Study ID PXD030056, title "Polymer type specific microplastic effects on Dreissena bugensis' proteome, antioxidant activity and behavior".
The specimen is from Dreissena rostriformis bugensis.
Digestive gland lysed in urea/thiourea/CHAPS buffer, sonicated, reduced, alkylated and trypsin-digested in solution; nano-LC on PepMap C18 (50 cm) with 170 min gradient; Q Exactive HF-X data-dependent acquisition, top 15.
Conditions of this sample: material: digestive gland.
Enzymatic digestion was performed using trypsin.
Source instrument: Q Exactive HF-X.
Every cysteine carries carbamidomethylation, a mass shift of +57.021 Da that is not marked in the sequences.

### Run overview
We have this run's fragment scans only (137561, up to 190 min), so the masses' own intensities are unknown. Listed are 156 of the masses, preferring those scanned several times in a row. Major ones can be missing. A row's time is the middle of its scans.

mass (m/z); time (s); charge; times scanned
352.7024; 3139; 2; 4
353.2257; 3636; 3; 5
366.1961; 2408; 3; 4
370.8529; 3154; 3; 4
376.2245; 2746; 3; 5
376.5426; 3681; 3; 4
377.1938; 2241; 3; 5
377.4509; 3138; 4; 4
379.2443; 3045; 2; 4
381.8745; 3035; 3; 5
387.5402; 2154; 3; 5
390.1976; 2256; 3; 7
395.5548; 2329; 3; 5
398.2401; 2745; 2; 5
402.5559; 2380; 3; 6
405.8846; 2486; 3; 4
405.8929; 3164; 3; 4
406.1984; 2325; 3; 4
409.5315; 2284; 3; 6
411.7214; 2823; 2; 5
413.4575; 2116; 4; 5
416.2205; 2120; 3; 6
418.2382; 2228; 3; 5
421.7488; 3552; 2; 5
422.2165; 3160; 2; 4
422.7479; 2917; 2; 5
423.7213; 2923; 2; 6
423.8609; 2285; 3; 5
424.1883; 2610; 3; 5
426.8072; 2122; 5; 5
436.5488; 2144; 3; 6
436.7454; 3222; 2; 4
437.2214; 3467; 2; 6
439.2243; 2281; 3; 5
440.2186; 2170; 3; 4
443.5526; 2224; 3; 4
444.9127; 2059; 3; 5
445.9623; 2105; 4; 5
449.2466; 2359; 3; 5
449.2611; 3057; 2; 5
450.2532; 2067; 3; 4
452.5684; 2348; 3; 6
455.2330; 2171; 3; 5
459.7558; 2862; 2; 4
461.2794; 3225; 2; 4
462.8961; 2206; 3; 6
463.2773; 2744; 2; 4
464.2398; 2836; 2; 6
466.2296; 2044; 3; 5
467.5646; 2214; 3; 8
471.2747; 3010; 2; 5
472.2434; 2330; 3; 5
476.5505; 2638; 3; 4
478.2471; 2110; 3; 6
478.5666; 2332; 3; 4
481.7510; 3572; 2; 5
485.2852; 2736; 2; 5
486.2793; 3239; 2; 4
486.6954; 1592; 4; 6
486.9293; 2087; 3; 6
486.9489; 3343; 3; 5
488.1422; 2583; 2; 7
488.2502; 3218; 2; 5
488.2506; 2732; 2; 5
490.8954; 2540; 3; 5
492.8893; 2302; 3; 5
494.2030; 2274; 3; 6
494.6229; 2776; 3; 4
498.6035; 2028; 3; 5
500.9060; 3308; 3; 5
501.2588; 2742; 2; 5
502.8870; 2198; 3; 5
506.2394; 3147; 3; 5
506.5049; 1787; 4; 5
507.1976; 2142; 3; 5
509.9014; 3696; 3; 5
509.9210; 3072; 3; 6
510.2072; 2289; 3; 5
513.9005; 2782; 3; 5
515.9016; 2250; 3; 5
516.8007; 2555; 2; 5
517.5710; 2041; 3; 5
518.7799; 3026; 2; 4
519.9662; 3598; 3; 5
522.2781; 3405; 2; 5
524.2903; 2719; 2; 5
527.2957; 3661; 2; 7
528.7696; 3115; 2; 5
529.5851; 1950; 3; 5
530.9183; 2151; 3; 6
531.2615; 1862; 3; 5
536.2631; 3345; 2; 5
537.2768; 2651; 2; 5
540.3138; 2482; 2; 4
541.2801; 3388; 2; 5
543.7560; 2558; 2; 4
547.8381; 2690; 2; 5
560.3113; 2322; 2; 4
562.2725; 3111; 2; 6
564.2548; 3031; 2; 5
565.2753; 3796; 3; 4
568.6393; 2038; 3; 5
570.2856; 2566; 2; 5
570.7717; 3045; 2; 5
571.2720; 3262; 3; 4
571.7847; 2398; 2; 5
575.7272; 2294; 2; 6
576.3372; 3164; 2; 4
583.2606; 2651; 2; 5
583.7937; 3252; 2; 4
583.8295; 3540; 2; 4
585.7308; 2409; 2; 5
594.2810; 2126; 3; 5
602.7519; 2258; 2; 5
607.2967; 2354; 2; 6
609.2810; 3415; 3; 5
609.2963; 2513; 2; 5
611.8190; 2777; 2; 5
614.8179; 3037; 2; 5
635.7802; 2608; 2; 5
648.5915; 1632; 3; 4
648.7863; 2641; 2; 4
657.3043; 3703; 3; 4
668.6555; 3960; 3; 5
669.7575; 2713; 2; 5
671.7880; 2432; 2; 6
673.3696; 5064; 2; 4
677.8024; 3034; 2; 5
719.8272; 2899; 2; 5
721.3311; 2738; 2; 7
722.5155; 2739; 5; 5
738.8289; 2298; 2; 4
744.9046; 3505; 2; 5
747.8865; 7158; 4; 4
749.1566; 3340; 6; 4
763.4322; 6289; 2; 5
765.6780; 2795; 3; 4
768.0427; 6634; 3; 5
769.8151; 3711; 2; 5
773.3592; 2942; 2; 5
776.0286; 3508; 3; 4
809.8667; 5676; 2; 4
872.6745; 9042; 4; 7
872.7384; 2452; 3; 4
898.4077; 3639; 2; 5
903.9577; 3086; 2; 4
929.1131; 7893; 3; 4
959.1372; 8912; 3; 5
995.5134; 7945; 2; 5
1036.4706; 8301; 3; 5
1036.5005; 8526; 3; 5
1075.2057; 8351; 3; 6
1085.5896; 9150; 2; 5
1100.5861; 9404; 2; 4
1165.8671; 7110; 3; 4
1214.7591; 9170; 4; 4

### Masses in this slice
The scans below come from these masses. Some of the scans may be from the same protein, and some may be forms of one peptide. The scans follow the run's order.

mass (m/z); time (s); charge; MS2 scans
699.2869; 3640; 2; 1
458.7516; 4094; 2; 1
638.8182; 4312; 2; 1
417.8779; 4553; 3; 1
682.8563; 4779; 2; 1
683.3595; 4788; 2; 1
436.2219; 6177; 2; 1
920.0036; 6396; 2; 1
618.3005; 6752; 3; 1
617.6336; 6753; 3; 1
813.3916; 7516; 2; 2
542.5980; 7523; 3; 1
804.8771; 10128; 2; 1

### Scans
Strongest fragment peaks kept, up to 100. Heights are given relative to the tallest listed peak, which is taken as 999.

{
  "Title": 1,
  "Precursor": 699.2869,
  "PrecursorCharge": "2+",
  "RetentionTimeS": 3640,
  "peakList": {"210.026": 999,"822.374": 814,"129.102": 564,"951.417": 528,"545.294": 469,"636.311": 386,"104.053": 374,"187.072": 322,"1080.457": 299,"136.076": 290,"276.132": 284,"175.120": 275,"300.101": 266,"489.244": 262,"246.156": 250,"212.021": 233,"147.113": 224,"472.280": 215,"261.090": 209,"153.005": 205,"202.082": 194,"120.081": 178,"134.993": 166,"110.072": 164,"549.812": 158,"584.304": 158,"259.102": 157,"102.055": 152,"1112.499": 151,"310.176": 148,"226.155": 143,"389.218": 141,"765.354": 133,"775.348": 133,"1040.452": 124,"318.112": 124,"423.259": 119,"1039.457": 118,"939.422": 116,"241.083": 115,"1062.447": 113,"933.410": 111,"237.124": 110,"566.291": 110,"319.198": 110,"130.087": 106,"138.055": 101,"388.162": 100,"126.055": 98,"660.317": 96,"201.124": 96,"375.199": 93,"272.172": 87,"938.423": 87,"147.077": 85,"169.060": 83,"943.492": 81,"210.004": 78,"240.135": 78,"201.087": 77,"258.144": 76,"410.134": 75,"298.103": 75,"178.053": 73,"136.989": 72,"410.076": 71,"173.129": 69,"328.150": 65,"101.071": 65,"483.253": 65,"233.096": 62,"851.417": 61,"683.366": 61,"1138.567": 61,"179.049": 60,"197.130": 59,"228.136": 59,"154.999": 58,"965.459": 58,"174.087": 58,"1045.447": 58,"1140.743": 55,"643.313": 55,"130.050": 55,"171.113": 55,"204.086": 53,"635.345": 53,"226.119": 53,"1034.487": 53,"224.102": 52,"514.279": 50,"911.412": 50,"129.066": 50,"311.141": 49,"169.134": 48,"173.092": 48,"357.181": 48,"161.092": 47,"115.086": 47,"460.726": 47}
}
What it could be:
1. EGMEEGEFNEAR (0.99)
Source protein: Tubulin alpha chain (DPMN_057971, A0A9D4HCW2, Dreissena polymorpha)
Explained peaks: 102.055 -> a1, 104.053 -> imm M, 120.081 -> imm F, 169.060 -> b2-H2O, 175.120 -> y1, 187.072 -> b2, 246.156 -> y2, 300.101 -> b3-H2O, 318.112 -> b3, 375.199 -> y3, 489.244 -> y4, 636.311 -> y5, 765.354 -> y6, 822.374 -> y7, 933.410 -> y8-H2O, 951.417 -> y8, 1062.447 -> y9-H2O, 1080.457 -> y9

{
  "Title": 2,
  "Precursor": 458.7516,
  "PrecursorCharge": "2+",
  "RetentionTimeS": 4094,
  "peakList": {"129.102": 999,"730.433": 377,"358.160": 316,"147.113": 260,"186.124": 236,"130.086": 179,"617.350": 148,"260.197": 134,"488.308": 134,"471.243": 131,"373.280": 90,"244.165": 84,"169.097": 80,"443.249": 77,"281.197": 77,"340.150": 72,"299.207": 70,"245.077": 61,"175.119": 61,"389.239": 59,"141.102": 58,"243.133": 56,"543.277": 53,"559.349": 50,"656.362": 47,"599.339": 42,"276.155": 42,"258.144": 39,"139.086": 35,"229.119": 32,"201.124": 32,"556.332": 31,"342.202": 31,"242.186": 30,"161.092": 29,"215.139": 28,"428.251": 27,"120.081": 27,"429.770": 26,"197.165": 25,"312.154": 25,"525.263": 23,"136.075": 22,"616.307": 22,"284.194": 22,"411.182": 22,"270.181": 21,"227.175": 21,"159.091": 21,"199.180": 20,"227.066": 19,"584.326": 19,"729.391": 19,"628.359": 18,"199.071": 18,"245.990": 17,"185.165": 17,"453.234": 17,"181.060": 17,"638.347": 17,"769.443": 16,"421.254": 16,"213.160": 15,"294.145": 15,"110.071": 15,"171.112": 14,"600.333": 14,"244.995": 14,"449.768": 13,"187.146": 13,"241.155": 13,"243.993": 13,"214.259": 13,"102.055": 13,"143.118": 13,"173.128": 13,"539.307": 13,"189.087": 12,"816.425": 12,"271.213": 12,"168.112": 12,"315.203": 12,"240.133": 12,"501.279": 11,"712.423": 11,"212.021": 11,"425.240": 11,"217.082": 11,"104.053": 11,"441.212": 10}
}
What it could be:
1. EDLAVLEK (0.99)
Source protein: Tubulin alpha chain (DPMN_057971, A0A9D4HCW2, Dreissena polymorpha)
Explained peaks: 102.055 -> a1, 129.102 -> y1-H2O, 130.086 -> y1-NH3, 147.113 -> y1, 217.082 -> a2, 227.066 -> b2-H2O, 245.077 -> b2, 258.144 -> y2-H2O, 276.155 -> y2, 284.194 -> int LAV, 340.150 -> b3-H2O, 342.202 -> int VLE, 358.160 -> b3, 389.239 -> y3, 488.308 -> y4, 559.349 -> y5, 769.443 -> y7-H2O

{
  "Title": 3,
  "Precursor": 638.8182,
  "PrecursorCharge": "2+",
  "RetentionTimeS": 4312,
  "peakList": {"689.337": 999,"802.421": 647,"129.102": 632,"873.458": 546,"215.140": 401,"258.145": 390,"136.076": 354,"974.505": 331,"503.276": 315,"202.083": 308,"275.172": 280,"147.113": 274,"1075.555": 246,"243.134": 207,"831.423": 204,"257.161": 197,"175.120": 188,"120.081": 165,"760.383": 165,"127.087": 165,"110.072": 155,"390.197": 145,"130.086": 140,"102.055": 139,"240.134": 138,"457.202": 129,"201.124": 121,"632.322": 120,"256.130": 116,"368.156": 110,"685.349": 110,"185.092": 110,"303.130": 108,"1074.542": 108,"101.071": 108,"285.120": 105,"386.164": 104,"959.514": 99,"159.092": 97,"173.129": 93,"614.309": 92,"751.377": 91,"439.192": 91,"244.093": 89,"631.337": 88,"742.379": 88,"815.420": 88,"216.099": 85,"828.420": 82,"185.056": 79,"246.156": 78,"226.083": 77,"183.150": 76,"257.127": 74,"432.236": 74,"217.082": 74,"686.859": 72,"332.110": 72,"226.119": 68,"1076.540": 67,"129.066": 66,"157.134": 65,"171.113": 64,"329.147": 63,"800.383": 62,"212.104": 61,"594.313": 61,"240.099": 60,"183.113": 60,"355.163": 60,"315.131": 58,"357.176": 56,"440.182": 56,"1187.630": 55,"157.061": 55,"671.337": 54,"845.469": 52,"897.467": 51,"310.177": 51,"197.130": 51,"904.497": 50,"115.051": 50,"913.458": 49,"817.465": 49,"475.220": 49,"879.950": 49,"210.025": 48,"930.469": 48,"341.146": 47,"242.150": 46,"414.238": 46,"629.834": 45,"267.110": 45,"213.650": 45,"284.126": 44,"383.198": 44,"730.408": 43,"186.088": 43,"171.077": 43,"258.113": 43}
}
What it could be:
1. SNTTAIGEAWAR (0.99)
Source protein: Tubulin alpha chain (DPMN_057971, A0A9D4HCW2, Dreissena polymorpha)
Explained peaks: 102.055 -> imm E, 159.092 -> imm W, 175.120 -> y1, 185.056 -> b2-NH3, 202.083 -> b2, 242.150 -> int AIG, 246.156 -> y2, 285.120 -> b3-H2O, 303.130 -> b3, 386.164 -> b4-H2O, 432.236 -> y3, 457.202 -> b5-H2O, 475.220 -> b5, 503.276 -> y4, 614.309 -> y5-H2O, 632.322 -> y5, 689.337 -> y6, 802.421 -> y7, 873.458 -> y8, 974.505 -> y9, 1075.555 -> y10

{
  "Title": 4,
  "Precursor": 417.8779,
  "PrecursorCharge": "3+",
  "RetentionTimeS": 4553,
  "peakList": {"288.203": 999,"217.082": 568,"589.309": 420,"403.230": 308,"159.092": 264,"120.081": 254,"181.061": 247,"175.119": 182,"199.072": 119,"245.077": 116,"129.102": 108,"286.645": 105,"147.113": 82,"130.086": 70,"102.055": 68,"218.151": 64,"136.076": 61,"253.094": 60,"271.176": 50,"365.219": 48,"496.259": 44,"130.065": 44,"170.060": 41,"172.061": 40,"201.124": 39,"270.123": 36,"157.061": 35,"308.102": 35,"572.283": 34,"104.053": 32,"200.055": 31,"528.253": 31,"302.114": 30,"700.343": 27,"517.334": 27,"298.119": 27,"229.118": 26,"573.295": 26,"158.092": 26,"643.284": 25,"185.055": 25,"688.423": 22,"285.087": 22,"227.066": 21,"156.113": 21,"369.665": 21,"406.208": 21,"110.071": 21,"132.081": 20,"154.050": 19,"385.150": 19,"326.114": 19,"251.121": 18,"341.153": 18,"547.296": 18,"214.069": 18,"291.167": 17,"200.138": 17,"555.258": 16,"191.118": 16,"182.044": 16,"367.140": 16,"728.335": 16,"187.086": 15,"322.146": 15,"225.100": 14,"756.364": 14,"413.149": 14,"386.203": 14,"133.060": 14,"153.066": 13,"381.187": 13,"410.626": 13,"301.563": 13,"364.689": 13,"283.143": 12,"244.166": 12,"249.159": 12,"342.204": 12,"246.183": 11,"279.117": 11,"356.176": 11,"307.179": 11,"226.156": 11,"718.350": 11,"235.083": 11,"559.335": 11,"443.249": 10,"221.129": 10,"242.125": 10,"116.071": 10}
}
What it could be:
1. DHKFDLMFAK (0.90)
Source protein: Tubulin alpha chain (DPMN_057971, A0A9D4HCW2, Dreissena polymorpha)
Explained peaks: 104.053 -> imm M, 110.071 -> imm H, 120.081 -> imm F, 129.102 -> y1-H2O, 130.086 -> y1-NH3, 147.113 -> y1, 200.138 -> y2-H2O, 201.124 -> y2-NH3, 218.151 -> y2, 225.100 -> a2, 235.083 -> b2-H2O, 253.094 -> b2, 322.146 -> b5^2+, 365.219 -> y3, 381.187 -> b3, 496.259 -> y4, 528.253 -> b4, 643.284 -> b5, 756.364 -> b6

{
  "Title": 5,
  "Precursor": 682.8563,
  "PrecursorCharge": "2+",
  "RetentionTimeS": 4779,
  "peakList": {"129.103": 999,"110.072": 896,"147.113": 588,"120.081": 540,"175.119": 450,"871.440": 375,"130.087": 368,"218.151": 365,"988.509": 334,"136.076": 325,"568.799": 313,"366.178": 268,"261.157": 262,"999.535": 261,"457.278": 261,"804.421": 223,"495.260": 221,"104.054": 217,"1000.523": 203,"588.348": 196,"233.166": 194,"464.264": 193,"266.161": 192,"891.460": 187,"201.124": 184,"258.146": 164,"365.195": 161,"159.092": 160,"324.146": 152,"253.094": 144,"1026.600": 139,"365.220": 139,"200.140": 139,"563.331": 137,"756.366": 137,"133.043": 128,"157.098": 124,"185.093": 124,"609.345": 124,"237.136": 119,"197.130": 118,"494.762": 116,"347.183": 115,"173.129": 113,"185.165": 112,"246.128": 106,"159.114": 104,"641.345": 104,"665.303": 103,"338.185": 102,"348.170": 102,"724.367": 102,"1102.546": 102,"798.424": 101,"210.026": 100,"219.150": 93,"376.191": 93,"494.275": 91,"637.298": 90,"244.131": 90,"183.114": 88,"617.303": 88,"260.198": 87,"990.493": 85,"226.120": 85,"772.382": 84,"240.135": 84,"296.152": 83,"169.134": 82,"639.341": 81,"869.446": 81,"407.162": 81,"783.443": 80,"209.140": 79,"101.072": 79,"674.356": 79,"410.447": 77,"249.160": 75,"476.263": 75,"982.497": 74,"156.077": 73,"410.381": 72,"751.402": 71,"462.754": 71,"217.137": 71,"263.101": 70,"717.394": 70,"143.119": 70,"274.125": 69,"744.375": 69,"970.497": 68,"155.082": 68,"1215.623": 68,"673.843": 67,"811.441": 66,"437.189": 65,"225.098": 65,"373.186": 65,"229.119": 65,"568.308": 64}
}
Compared with scan 4, this peptide measures about 113.09 Da heavier. Recurring here: scan 4's y1, y2 and y3. Shifted by that mass: that scan's b2 to 366.178 (b3 here), b3 to 494.275 (b4 here), b4 to 641.345 (b5 here), b5 to 756.366 (b6 here), b6 to 869.446 (b7 here).
What it could be:
1. LDHKFDLMFAK (0.99)
Source protein: Tubulin alpha chain (DPMN_057971, A0A9D4HCW2, Dreissena polymorpha)
Explained peaks: 104.054 -> imm M, 110.072 -> imm H, 120.081 -> imm F, 129.103 -> y1-H2O, 130.087 -> y1-NH3, 147.113 -> y1, 200.140 -> y2-H2O, 201.124 -> a2, 218.151 -> y2, 229.119 -> b2, 338.185 -> a3, 348.170 -> b3-H2O, 365.220 -> y3, 366.178 -> b3, 376.191 -> int FDL, 476.263 -> b4-H2O, 494.275 -> b4, 568.799 -> y9^2+, 609.345 -> y5, 617.303 -> y10-H2O^2+, 641.345 -> b5, 673.843 -> parent-H2O^2+, 724.367 -> y6, 756.366 -> b6, 869.446 -> b7, 871.440 -> y7, 982.497 -> b8-H2O, 999.535 -> y8

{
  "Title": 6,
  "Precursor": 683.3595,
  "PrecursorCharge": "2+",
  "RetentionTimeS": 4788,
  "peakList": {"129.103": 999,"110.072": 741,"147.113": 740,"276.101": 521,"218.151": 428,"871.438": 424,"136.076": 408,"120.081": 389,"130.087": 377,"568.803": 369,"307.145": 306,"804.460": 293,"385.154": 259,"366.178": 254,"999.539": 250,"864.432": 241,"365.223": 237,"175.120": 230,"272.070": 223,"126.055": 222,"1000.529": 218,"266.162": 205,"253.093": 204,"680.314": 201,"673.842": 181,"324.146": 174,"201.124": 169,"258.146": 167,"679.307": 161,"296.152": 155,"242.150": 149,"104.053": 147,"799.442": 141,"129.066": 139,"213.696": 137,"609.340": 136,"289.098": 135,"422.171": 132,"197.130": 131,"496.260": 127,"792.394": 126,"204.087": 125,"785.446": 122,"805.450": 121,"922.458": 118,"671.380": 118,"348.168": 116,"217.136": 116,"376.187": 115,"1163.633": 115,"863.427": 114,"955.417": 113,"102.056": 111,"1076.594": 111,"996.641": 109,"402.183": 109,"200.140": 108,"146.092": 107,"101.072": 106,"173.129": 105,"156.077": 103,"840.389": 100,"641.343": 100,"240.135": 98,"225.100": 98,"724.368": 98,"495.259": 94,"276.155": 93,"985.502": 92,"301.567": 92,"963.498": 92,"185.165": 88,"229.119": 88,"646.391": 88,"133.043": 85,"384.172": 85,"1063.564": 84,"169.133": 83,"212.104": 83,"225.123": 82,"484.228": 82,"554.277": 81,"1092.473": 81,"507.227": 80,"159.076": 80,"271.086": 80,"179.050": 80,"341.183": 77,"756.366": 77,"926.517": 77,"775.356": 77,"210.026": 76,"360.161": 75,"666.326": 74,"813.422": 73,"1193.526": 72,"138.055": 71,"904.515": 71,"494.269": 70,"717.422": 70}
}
What it could be:
1. LDHKFDLMFAK picked at isotope +1 (0.99)
Source protein: Tubulin alpha chain (DPMN_057971, A0A9D4HCW2, Dreissena polymorpha)
Explained peaks: 104.053 -> imm M, 110.072 -> imm H, 120.081 -> imm F, 129.103 -> y1-H2O, 130.087 -> y1-NH3, 147.113 -> y1, 200.140 -> y2-H2O, 201.124 -> a2, 218.151 -> y2, 229.119 -> b2, 348.168 -> b3-H2O, 360.161 -> int DLM, 365.223 -> y3, 366.178 -> b3, 376.187 -> int FDL, 494.269 -> b4, 496.260 -> y4, 507.227 -> int FDLM, 568.803 -> y9^2+, 609.340 -> y5, 641.343 -> b5, 673.842 -> parent-H2O^2+, 724.368 -> y6, 756.366 -> b6, 871.438 -> y7, 999.539 -> y8

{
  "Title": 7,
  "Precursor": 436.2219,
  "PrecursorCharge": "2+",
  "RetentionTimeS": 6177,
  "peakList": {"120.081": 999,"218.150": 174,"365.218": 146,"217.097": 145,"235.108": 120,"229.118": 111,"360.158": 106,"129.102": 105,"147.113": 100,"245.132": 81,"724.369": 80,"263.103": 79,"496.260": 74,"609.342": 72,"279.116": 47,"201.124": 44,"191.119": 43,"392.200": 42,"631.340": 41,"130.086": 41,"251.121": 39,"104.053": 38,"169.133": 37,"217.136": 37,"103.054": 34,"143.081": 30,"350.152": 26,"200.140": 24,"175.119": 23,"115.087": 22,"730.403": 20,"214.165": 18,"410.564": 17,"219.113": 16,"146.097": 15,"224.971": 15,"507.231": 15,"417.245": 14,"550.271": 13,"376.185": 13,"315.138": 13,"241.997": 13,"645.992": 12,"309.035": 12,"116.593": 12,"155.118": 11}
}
Against scan 4, this peptide measures about 380.18 Da lighter. Recurring here: scan 4's y1, y2, y3 and y4. Moved by the same mass: that scan's b5 to 263.103 (b2 here), b6 to 376.185 (b3 here).
What it could be:
1. FDLMFAK (0.99)
Source protein: Tubulin alpha chain (DPMN_057971, A0A9D4HCW2, Dreissena polymorpha)
Explained peaks: 104.053 -> imm M, 120.081 -> imm F, 129.102 -> y1-H2O, 130.086 -> y1-NH3, 147.113 -> y1, 191.119 -> int FA-CO, 200.140 -> y2-H2O, 201.124 -> y2-NH3, 217.136 -> int LM-CO, 218.150 -> y2, 219.113 -> int FA, 229.118 -> int DL, 235.108 -> a2, 245.132 -> int LM, 251.121 -> int MF-CO, 263.103 -> b2, 279.116 -> int MF, 350.152 -> int MFA, 360.158 -> int DLM, 365.218 -> y3, 376.185 -> b3, 392.200 -> int LMF, 496.260 -> y4, 507.231 -> b4, 609.342 -> y5, 724.369 -> y6

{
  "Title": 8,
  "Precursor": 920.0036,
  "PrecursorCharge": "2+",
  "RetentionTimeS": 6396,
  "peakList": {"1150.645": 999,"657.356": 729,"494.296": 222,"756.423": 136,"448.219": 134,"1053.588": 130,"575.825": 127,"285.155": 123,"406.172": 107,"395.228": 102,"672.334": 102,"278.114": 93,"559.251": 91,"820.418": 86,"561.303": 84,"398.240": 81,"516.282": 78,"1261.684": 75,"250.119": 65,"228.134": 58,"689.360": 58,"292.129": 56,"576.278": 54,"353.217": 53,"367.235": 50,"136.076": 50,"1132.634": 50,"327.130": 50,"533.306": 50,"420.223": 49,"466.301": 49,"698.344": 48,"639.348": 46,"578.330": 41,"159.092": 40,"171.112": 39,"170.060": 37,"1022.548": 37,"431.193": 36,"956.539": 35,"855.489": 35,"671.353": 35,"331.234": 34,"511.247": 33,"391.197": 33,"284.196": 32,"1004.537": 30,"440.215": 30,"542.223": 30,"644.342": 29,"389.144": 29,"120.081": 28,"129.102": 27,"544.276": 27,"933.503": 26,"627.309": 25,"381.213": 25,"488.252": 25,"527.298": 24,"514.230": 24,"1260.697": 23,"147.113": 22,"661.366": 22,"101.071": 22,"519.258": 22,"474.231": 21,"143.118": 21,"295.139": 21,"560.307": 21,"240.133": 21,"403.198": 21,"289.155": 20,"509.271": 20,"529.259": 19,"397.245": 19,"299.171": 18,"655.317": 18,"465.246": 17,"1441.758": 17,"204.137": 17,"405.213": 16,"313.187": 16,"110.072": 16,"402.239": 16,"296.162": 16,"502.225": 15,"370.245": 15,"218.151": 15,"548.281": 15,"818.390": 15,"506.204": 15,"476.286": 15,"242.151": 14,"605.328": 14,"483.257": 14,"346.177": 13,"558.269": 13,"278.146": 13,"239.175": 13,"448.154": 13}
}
What it could be:
1. IGINYQPPTVVPGGDLAK (0.99)
Source protein: Tubulin alpha chain (DPMN_057971, A0A9D4HCW2, Dreissena polymorpha)
Explained peaks: 101.071 -> imm Q, 129.102 -> y1-H2O, 136.076 -> imm Y, 143.118 -> a2, 147.113 -> y1, 171.112 -> b2, 218.151 -> y2, 228.134 -> int IN, 250.119 -> int NY-CO, 278.114 -> int NY, 284.196 -> b3, 285.155 -> int GIN, 292.129 -> int YQ, 296.162 -> int PPT, 327.130 -> int PGGD, 331.234 -> y3, 353.217 -> int VVPG, 370.245 -> a4, 381.213 -> b4-NH3, 391.197 -> int INY, 395.228 -> int PPTV, 397.245 -> int PTVV, 398.240 -> b4, 406.172 -> int NYQ, 440.215 -> int PGGDL, 448.219 -> int GINY, 494.296 -> int PPTVV, 511.247 -> int PGGDLA, 519.258 -> int INYQ, 527.298 -> y11^2+, 533.306 -> a5, 544.276 -> b5-NH3, 560.307 -> y6, 561.303 -> b5, 575.825 -> y12^2+, 639.348 -> y7-H2O, 657.356 -> y7, 661.366 -> a6, 671.353 -> b6-H2O, 672.334 -> b6-NH3, 689.360 -> b6, 756.423 -> y8, 855.489 -> y9, 956.539 -> y10, 1053.588 -> y11, 1132.634 -> y12-H2O, 1150.645 -> y12, 1260.697 -> y13-H2O, 1261.684 -> b12-H2O, 1441.758 -> y14

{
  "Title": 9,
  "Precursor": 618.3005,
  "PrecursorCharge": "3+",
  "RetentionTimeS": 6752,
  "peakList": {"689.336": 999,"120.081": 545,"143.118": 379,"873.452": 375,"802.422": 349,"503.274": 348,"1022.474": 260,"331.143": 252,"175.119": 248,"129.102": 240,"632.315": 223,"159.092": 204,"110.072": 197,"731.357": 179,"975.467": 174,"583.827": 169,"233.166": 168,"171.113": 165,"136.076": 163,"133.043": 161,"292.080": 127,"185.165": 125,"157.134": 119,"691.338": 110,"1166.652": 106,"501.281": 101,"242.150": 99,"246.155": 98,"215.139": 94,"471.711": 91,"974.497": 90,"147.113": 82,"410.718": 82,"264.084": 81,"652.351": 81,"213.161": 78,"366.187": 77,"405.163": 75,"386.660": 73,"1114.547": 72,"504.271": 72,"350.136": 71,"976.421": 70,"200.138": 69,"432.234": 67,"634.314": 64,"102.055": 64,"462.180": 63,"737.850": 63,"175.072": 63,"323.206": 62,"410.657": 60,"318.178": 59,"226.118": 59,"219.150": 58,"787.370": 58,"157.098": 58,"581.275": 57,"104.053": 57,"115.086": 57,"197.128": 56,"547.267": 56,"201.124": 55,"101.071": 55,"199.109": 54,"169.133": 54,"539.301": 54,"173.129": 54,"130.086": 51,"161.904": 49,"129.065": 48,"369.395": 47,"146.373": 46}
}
What it could be:
1. AVCMLSNTTAIGEAWAR picked at isotope +2 (0.85)
2. AVCMLSN[+0.9840]TTAIGEAWAR picked at isotope +1 (0.10)
The extra dalton could be deamidation or an isotope peak.
Source protein: Tubulin alpha chain (DPMN_057971, A0A9D4HCW2, Dreissena polymorpha)
Explained peaks (top candidate): 102.055 -> imm E, 104.053 -> imm M, 133.043 -> imm C(cam), 143.118 -> a2, 159.092 -> imm W, 171.113 -> b2, 173.129 -> int LS-CO, 175.119 -> y1, 201.124 -> int LS, 242.150 -> int AIG, 246.155 -> y2, 264.084 -> int CM-CO, 292.080 -> int CM, 331.143 -> b3, 405.163 -> int CML, 432.234 -> y3, 462.180 -> b4, 503.274 -> y4, 632.315 -> y5, 689.336 -> y6, 802.422 -> y7, 873.452 -> y8, 974.497 -> y9

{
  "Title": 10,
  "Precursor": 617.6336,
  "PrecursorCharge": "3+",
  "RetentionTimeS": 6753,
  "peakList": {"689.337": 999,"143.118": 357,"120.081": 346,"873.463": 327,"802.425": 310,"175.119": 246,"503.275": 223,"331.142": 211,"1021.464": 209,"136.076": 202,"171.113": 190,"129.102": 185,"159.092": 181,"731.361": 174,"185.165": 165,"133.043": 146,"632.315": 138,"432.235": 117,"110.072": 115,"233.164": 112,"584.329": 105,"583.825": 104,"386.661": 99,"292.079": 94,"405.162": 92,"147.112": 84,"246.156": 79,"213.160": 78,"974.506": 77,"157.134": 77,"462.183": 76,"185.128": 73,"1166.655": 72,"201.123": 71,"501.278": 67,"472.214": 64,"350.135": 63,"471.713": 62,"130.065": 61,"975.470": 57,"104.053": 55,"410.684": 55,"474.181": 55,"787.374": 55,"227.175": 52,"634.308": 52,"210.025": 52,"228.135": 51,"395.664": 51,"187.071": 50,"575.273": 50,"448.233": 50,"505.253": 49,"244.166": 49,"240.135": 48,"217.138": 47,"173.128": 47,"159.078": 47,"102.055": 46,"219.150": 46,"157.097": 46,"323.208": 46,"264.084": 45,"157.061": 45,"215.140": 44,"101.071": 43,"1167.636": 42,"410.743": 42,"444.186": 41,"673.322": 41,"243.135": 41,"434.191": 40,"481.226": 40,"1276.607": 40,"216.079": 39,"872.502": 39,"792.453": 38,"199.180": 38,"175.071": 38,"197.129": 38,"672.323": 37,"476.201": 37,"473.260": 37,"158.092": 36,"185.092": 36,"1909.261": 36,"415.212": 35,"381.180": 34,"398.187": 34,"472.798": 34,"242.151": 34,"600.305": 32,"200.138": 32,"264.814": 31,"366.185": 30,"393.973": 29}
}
Relative to scan 3, the neutral mass is about 574.26 Da heavier. Recurring here: that scan's y2, y3, y4, y5, y6, y7, y8 and y9.
What it could be:
1. AVCMLSNTTAIGEAWAR (0.99)
Source protein: Tubulin alpha chain (DPMN_057971, A0A9D4HCW2, Dreissena polymorpha)
Explained peaks: 102.055 -> imm E, 104.053 -> imm M, 133.043 -> imm C(cam), 143.118 -> a2, 157.134 -> int AI-CO, 158.092 -> y1-NH3, 159.078 -> int GE-CO, 159.092 -> imm W, 171.113 -> b2, 173.128 -> int LS-CO, 175.119 -> y1, 185.128 -> int AI, 187.071 -> int GE, 201.123 -> int LS, 242.151 -> int AIG, 246.156 -> y2, 264.084 -> int CM-CO, 292.079 -> int CM, 331.142 -> b3, 405.162 -> int CML, 415.212 -> y3-NH3, 432.235 -> y3, 434.191 -> a4, 444.186 -> int GEAW, 462.183 -> b4, 503.275 -> y4, 575.273 -> b5, 632.315 -> y5, 689.337 -> y6, 802.425 -> y7, 873.463 -> y8, 974.506 -> y9, 1276.607 -> y12

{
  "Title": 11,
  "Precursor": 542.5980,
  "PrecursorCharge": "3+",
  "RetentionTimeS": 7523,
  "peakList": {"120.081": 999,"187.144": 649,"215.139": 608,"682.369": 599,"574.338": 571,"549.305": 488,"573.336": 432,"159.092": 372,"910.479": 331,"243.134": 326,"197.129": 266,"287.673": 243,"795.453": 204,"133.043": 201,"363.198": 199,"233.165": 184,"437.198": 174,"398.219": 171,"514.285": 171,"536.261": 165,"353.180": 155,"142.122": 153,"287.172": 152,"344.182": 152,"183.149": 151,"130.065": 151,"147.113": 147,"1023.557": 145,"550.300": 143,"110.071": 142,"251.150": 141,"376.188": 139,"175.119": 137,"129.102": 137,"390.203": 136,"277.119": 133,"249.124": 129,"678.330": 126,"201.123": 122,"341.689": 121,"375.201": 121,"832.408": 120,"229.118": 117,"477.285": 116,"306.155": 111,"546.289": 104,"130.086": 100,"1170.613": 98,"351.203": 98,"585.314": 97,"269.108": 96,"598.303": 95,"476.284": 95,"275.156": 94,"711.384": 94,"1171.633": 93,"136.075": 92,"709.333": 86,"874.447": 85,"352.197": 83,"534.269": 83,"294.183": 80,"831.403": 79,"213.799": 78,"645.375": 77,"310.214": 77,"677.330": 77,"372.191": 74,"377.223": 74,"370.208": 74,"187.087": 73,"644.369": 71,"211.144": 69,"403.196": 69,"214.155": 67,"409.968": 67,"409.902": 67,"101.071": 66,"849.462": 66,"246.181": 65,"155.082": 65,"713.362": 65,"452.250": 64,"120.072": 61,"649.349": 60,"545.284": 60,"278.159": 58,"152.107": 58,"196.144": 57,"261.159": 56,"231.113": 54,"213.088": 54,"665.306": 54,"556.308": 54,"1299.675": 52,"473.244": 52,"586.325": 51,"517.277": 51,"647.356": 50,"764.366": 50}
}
What it could be:
1. QIQFVDWCPTGFK (0.99)
Source protein: Tubulin alpha chain (DPMN_057971, A0A9D4HCW2, Dreissena polymorpha)
Explained peaks: 101.071 -> a1, 120.081 -> imm F, 129.102 -> y1-H2O, 130.086 -> y1-NH3, 133.043 -> imm C(cam), 147.113 -> y1, 159.092 -> imm W, 214.155 -> a2, 275.156 -> y5^2+, 294.183 -> y2, 351.203 -> y3, 352.197 -> b3-H2O, 353.180 -> b3-NH3, 370.208 -> b3, 375.201 -> int QFV, 403.196 -> int PTGF, 452.250 -> y4, 517.277 -> b4, 549.305 -> y5, 709.333 -> y6, 713.362 -> b6-H2O

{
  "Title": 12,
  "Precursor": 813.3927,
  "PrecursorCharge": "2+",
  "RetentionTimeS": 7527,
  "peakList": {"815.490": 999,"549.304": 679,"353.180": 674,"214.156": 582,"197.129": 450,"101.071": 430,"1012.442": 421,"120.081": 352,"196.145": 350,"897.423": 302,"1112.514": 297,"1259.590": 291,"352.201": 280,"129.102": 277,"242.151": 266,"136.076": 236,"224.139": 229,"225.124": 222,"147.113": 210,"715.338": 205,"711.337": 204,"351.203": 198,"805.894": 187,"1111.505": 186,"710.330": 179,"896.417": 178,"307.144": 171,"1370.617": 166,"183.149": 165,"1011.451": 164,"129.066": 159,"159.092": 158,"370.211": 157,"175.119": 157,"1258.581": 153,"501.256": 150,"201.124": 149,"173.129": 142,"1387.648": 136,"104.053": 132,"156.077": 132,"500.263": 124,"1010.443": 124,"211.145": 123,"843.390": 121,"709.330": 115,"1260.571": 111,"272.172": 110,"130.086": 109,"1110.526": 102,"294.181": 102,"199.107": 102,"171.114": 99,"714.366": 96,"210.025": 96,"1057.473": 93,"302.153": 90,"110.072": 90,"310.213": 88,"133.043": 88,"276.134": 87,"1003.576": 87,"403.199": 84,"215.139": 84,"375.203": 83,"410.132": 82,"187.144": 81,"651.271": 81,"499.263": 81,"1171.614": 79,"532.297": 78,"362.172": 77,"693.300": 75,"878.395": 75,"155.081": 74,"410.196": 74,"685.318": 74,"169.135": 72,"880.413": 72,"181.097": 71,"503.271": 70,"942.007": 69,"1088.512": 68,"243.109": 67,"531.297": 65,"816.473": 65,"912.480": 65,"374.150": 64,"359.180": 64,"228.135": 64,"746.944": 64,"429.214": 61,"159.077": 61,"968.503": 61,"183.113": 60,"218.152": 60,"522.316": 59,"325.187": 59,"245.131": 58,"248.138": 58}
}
The same neutral mass as scan 11, at another charge and at about the same time. Recurring here: scan 11's b3, y1, y2, y3, y5 and y6.
What it could be:
1. QIQFVDWCPTGFK (0.99)
Source protein: Tubulin alpha chain (DPMN_057971, A0A9D4HCW2, Dreissena polymorpha)
Explained peaks: 101.071 -> a1, 120.081 -> imm F, 129.102 -> y1-H2O, 130.086 -> y1-NH3, 133.043 -> imm C(cam), 147.113 -> y1, 159.092 -> imm W, 214.156 -> a2, 224.139 -> b2-H2O, 225.124 -> b2-NH3, 242.151 -> b2, 294.181 -> y2, 351.203 -> y3, 352.201 -> b3-H2O, 353.180 -> b3-NH3, 362.172 -> int FVD, 370.211 -> b3, 375.203 -> int QFV, 403.199 -> int PTGF, 499.263 -> b4-H2O, 531.297 -> y5-H2O, 549.304 -> y5, 709.330 -> y6, 878.395 -> y7-NH3, 1010.443 -> y8

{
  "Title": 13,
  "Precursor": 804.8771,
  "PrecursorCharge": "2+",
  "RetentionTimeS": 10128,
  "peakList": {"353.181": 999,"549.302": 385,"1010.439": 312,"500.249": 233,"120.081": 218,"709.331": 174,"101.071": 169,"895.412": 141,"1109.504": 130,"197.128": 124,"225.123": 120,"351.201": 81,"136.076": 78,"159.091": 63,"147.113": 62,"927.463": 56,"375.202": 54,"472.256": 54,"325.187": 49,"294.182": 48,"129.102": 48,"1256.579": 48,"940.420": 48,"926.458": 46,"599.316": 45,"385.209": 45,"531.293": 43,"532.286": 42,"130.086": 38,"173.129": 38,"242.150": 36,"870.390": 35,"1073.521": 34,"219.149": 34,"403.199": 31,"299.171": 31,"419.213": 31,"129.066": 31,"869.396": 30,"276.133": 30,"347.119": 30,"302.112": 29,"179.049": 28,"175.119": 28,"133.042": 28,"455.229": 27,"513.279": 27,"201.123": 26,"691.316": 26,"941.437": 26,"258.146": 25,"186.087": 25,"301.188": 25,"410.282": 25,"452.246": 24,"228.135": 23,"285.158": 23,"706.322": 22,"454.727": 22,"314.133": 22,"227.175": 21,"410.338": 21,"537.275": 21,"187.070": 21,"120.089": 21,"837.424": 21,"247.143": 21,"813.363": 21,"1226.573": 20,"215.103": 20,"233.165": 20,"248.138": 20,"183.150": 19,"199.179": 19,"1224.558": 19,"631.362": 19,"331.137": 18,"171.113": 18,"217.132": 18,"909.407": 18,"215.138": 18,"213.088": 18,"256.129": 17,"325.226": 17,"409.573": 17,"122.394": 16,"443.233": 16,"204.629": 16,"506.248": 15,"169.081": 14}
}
Compared with scan 12, this peptide measures about 17.03 Da lighter. The peaks in common include that scan's y1, y2, y3, y5, y6 and y8. Moved by the same mass: that scan's b2 to 225.123, b3 to 353.181.
What it could be:
1. [-17.0265]-QIQFVDWCPTGFK (0.99)
Source protein: Tubulin alpha chain (DPMN_057971, A0A9D4HCW2, Dreissena polymorpha)
Explained peaks: 101.071 -> imm Q, 120.081 -> imm F, 129.102 -> y1-H2O, 130.086 -> y1-NH3, 133.042 -> imm C(cam), 147.113 -> y1, 159.091 -> imm W, 197.128 -> a2, 215.103 -> int VD, 219.149 -> int FV-CO, 225.123 -> b2, 242.150 -> int IQ, 247.143 -> int FV, 248.138 -> int QF-CO, 256.129 -> int PTG, 276.133 -> int QF, 294.182 -> y2, 302.112 -> int DW, 325.187 -> a3, 347.119 -> int WC, 351.201 -> y3, 353.181 -> b3, 375.202 -> int QFV, 403.199 -> int PTGF, 452.246 -> y4, 472.256 -> a4, 500.249 -> b4, 531.293 -> y5-H2O, 549.302 -> y5, 599.316 -> b5, 691.316 -> y6-H2O, 709.331 -> y6, 895.412 -> y7, 1010.439 -> y8, 1109.504 -> y9, 1256.579 -> y10

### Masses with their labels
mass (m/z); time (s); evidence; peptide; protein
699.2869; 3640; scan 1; EGMEEGEFNEAR; Tubulin alpha chain (A0A9D4HCW2)
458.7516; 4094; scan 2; EDLAVLEK; Tubulin alpha chain (A0A9D4HCW2)
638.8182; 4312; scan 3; SNTTAIGEAWAR; Tubulin alpha chain (A0A9D4HCW2)
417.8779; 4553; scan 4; DHKFDLMFAK; Tubulin alpha chain (A0A9D4HCW2)
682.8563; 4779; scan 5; LDHKFDLMFAK; Tubulin alpha chain (A0A9D4HCW2)
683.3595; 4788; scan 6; LDHKFDLMFAK picked at isotope +1; Tubulin alpha chain (A0A9D4HCW2)
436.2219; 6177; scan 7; FDLMFAK; Tubulin alpha chain (A0A9D4HCW2)
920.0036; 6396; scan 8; IGINYQPPTVVPGGDLAK; Tubulin alpha chain (A0A9D4HCW2)
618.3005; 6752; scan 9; AVCMLSNTTAIGEAWAR picked at isotope +2; Tubulin alpha chain (A0A9D4HCW2)
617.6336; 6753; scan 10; AVCMLSNTTAIGEAWAR; Tubulin alpha chain (A0A9D4HCW2)
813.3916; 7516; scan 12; QIQFVDWCPTGFK; Tubulin alpha chain (A0A9D4HCW2)
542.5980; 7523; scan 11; QIQFVDWCPTGFK; Tubulin alpha chain (A0A9D4HCW2)
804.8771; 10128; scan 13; [-17.0265]-QIQFVDWCPTGFK; Tubulin alpha chain (A0A9D4HCW2)

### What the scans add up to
- Scans 1, 2, 3, 4, 5, 6, 7, 8, 9, 10, 11, 12 and 13: 9 peptides of Tubulin alpha chain (DPMN_057971, A0A9D4HCW2, Dreissena polymorpha). These scans cover residues 341-371, 375-402 and 412-431 of its 453 residues.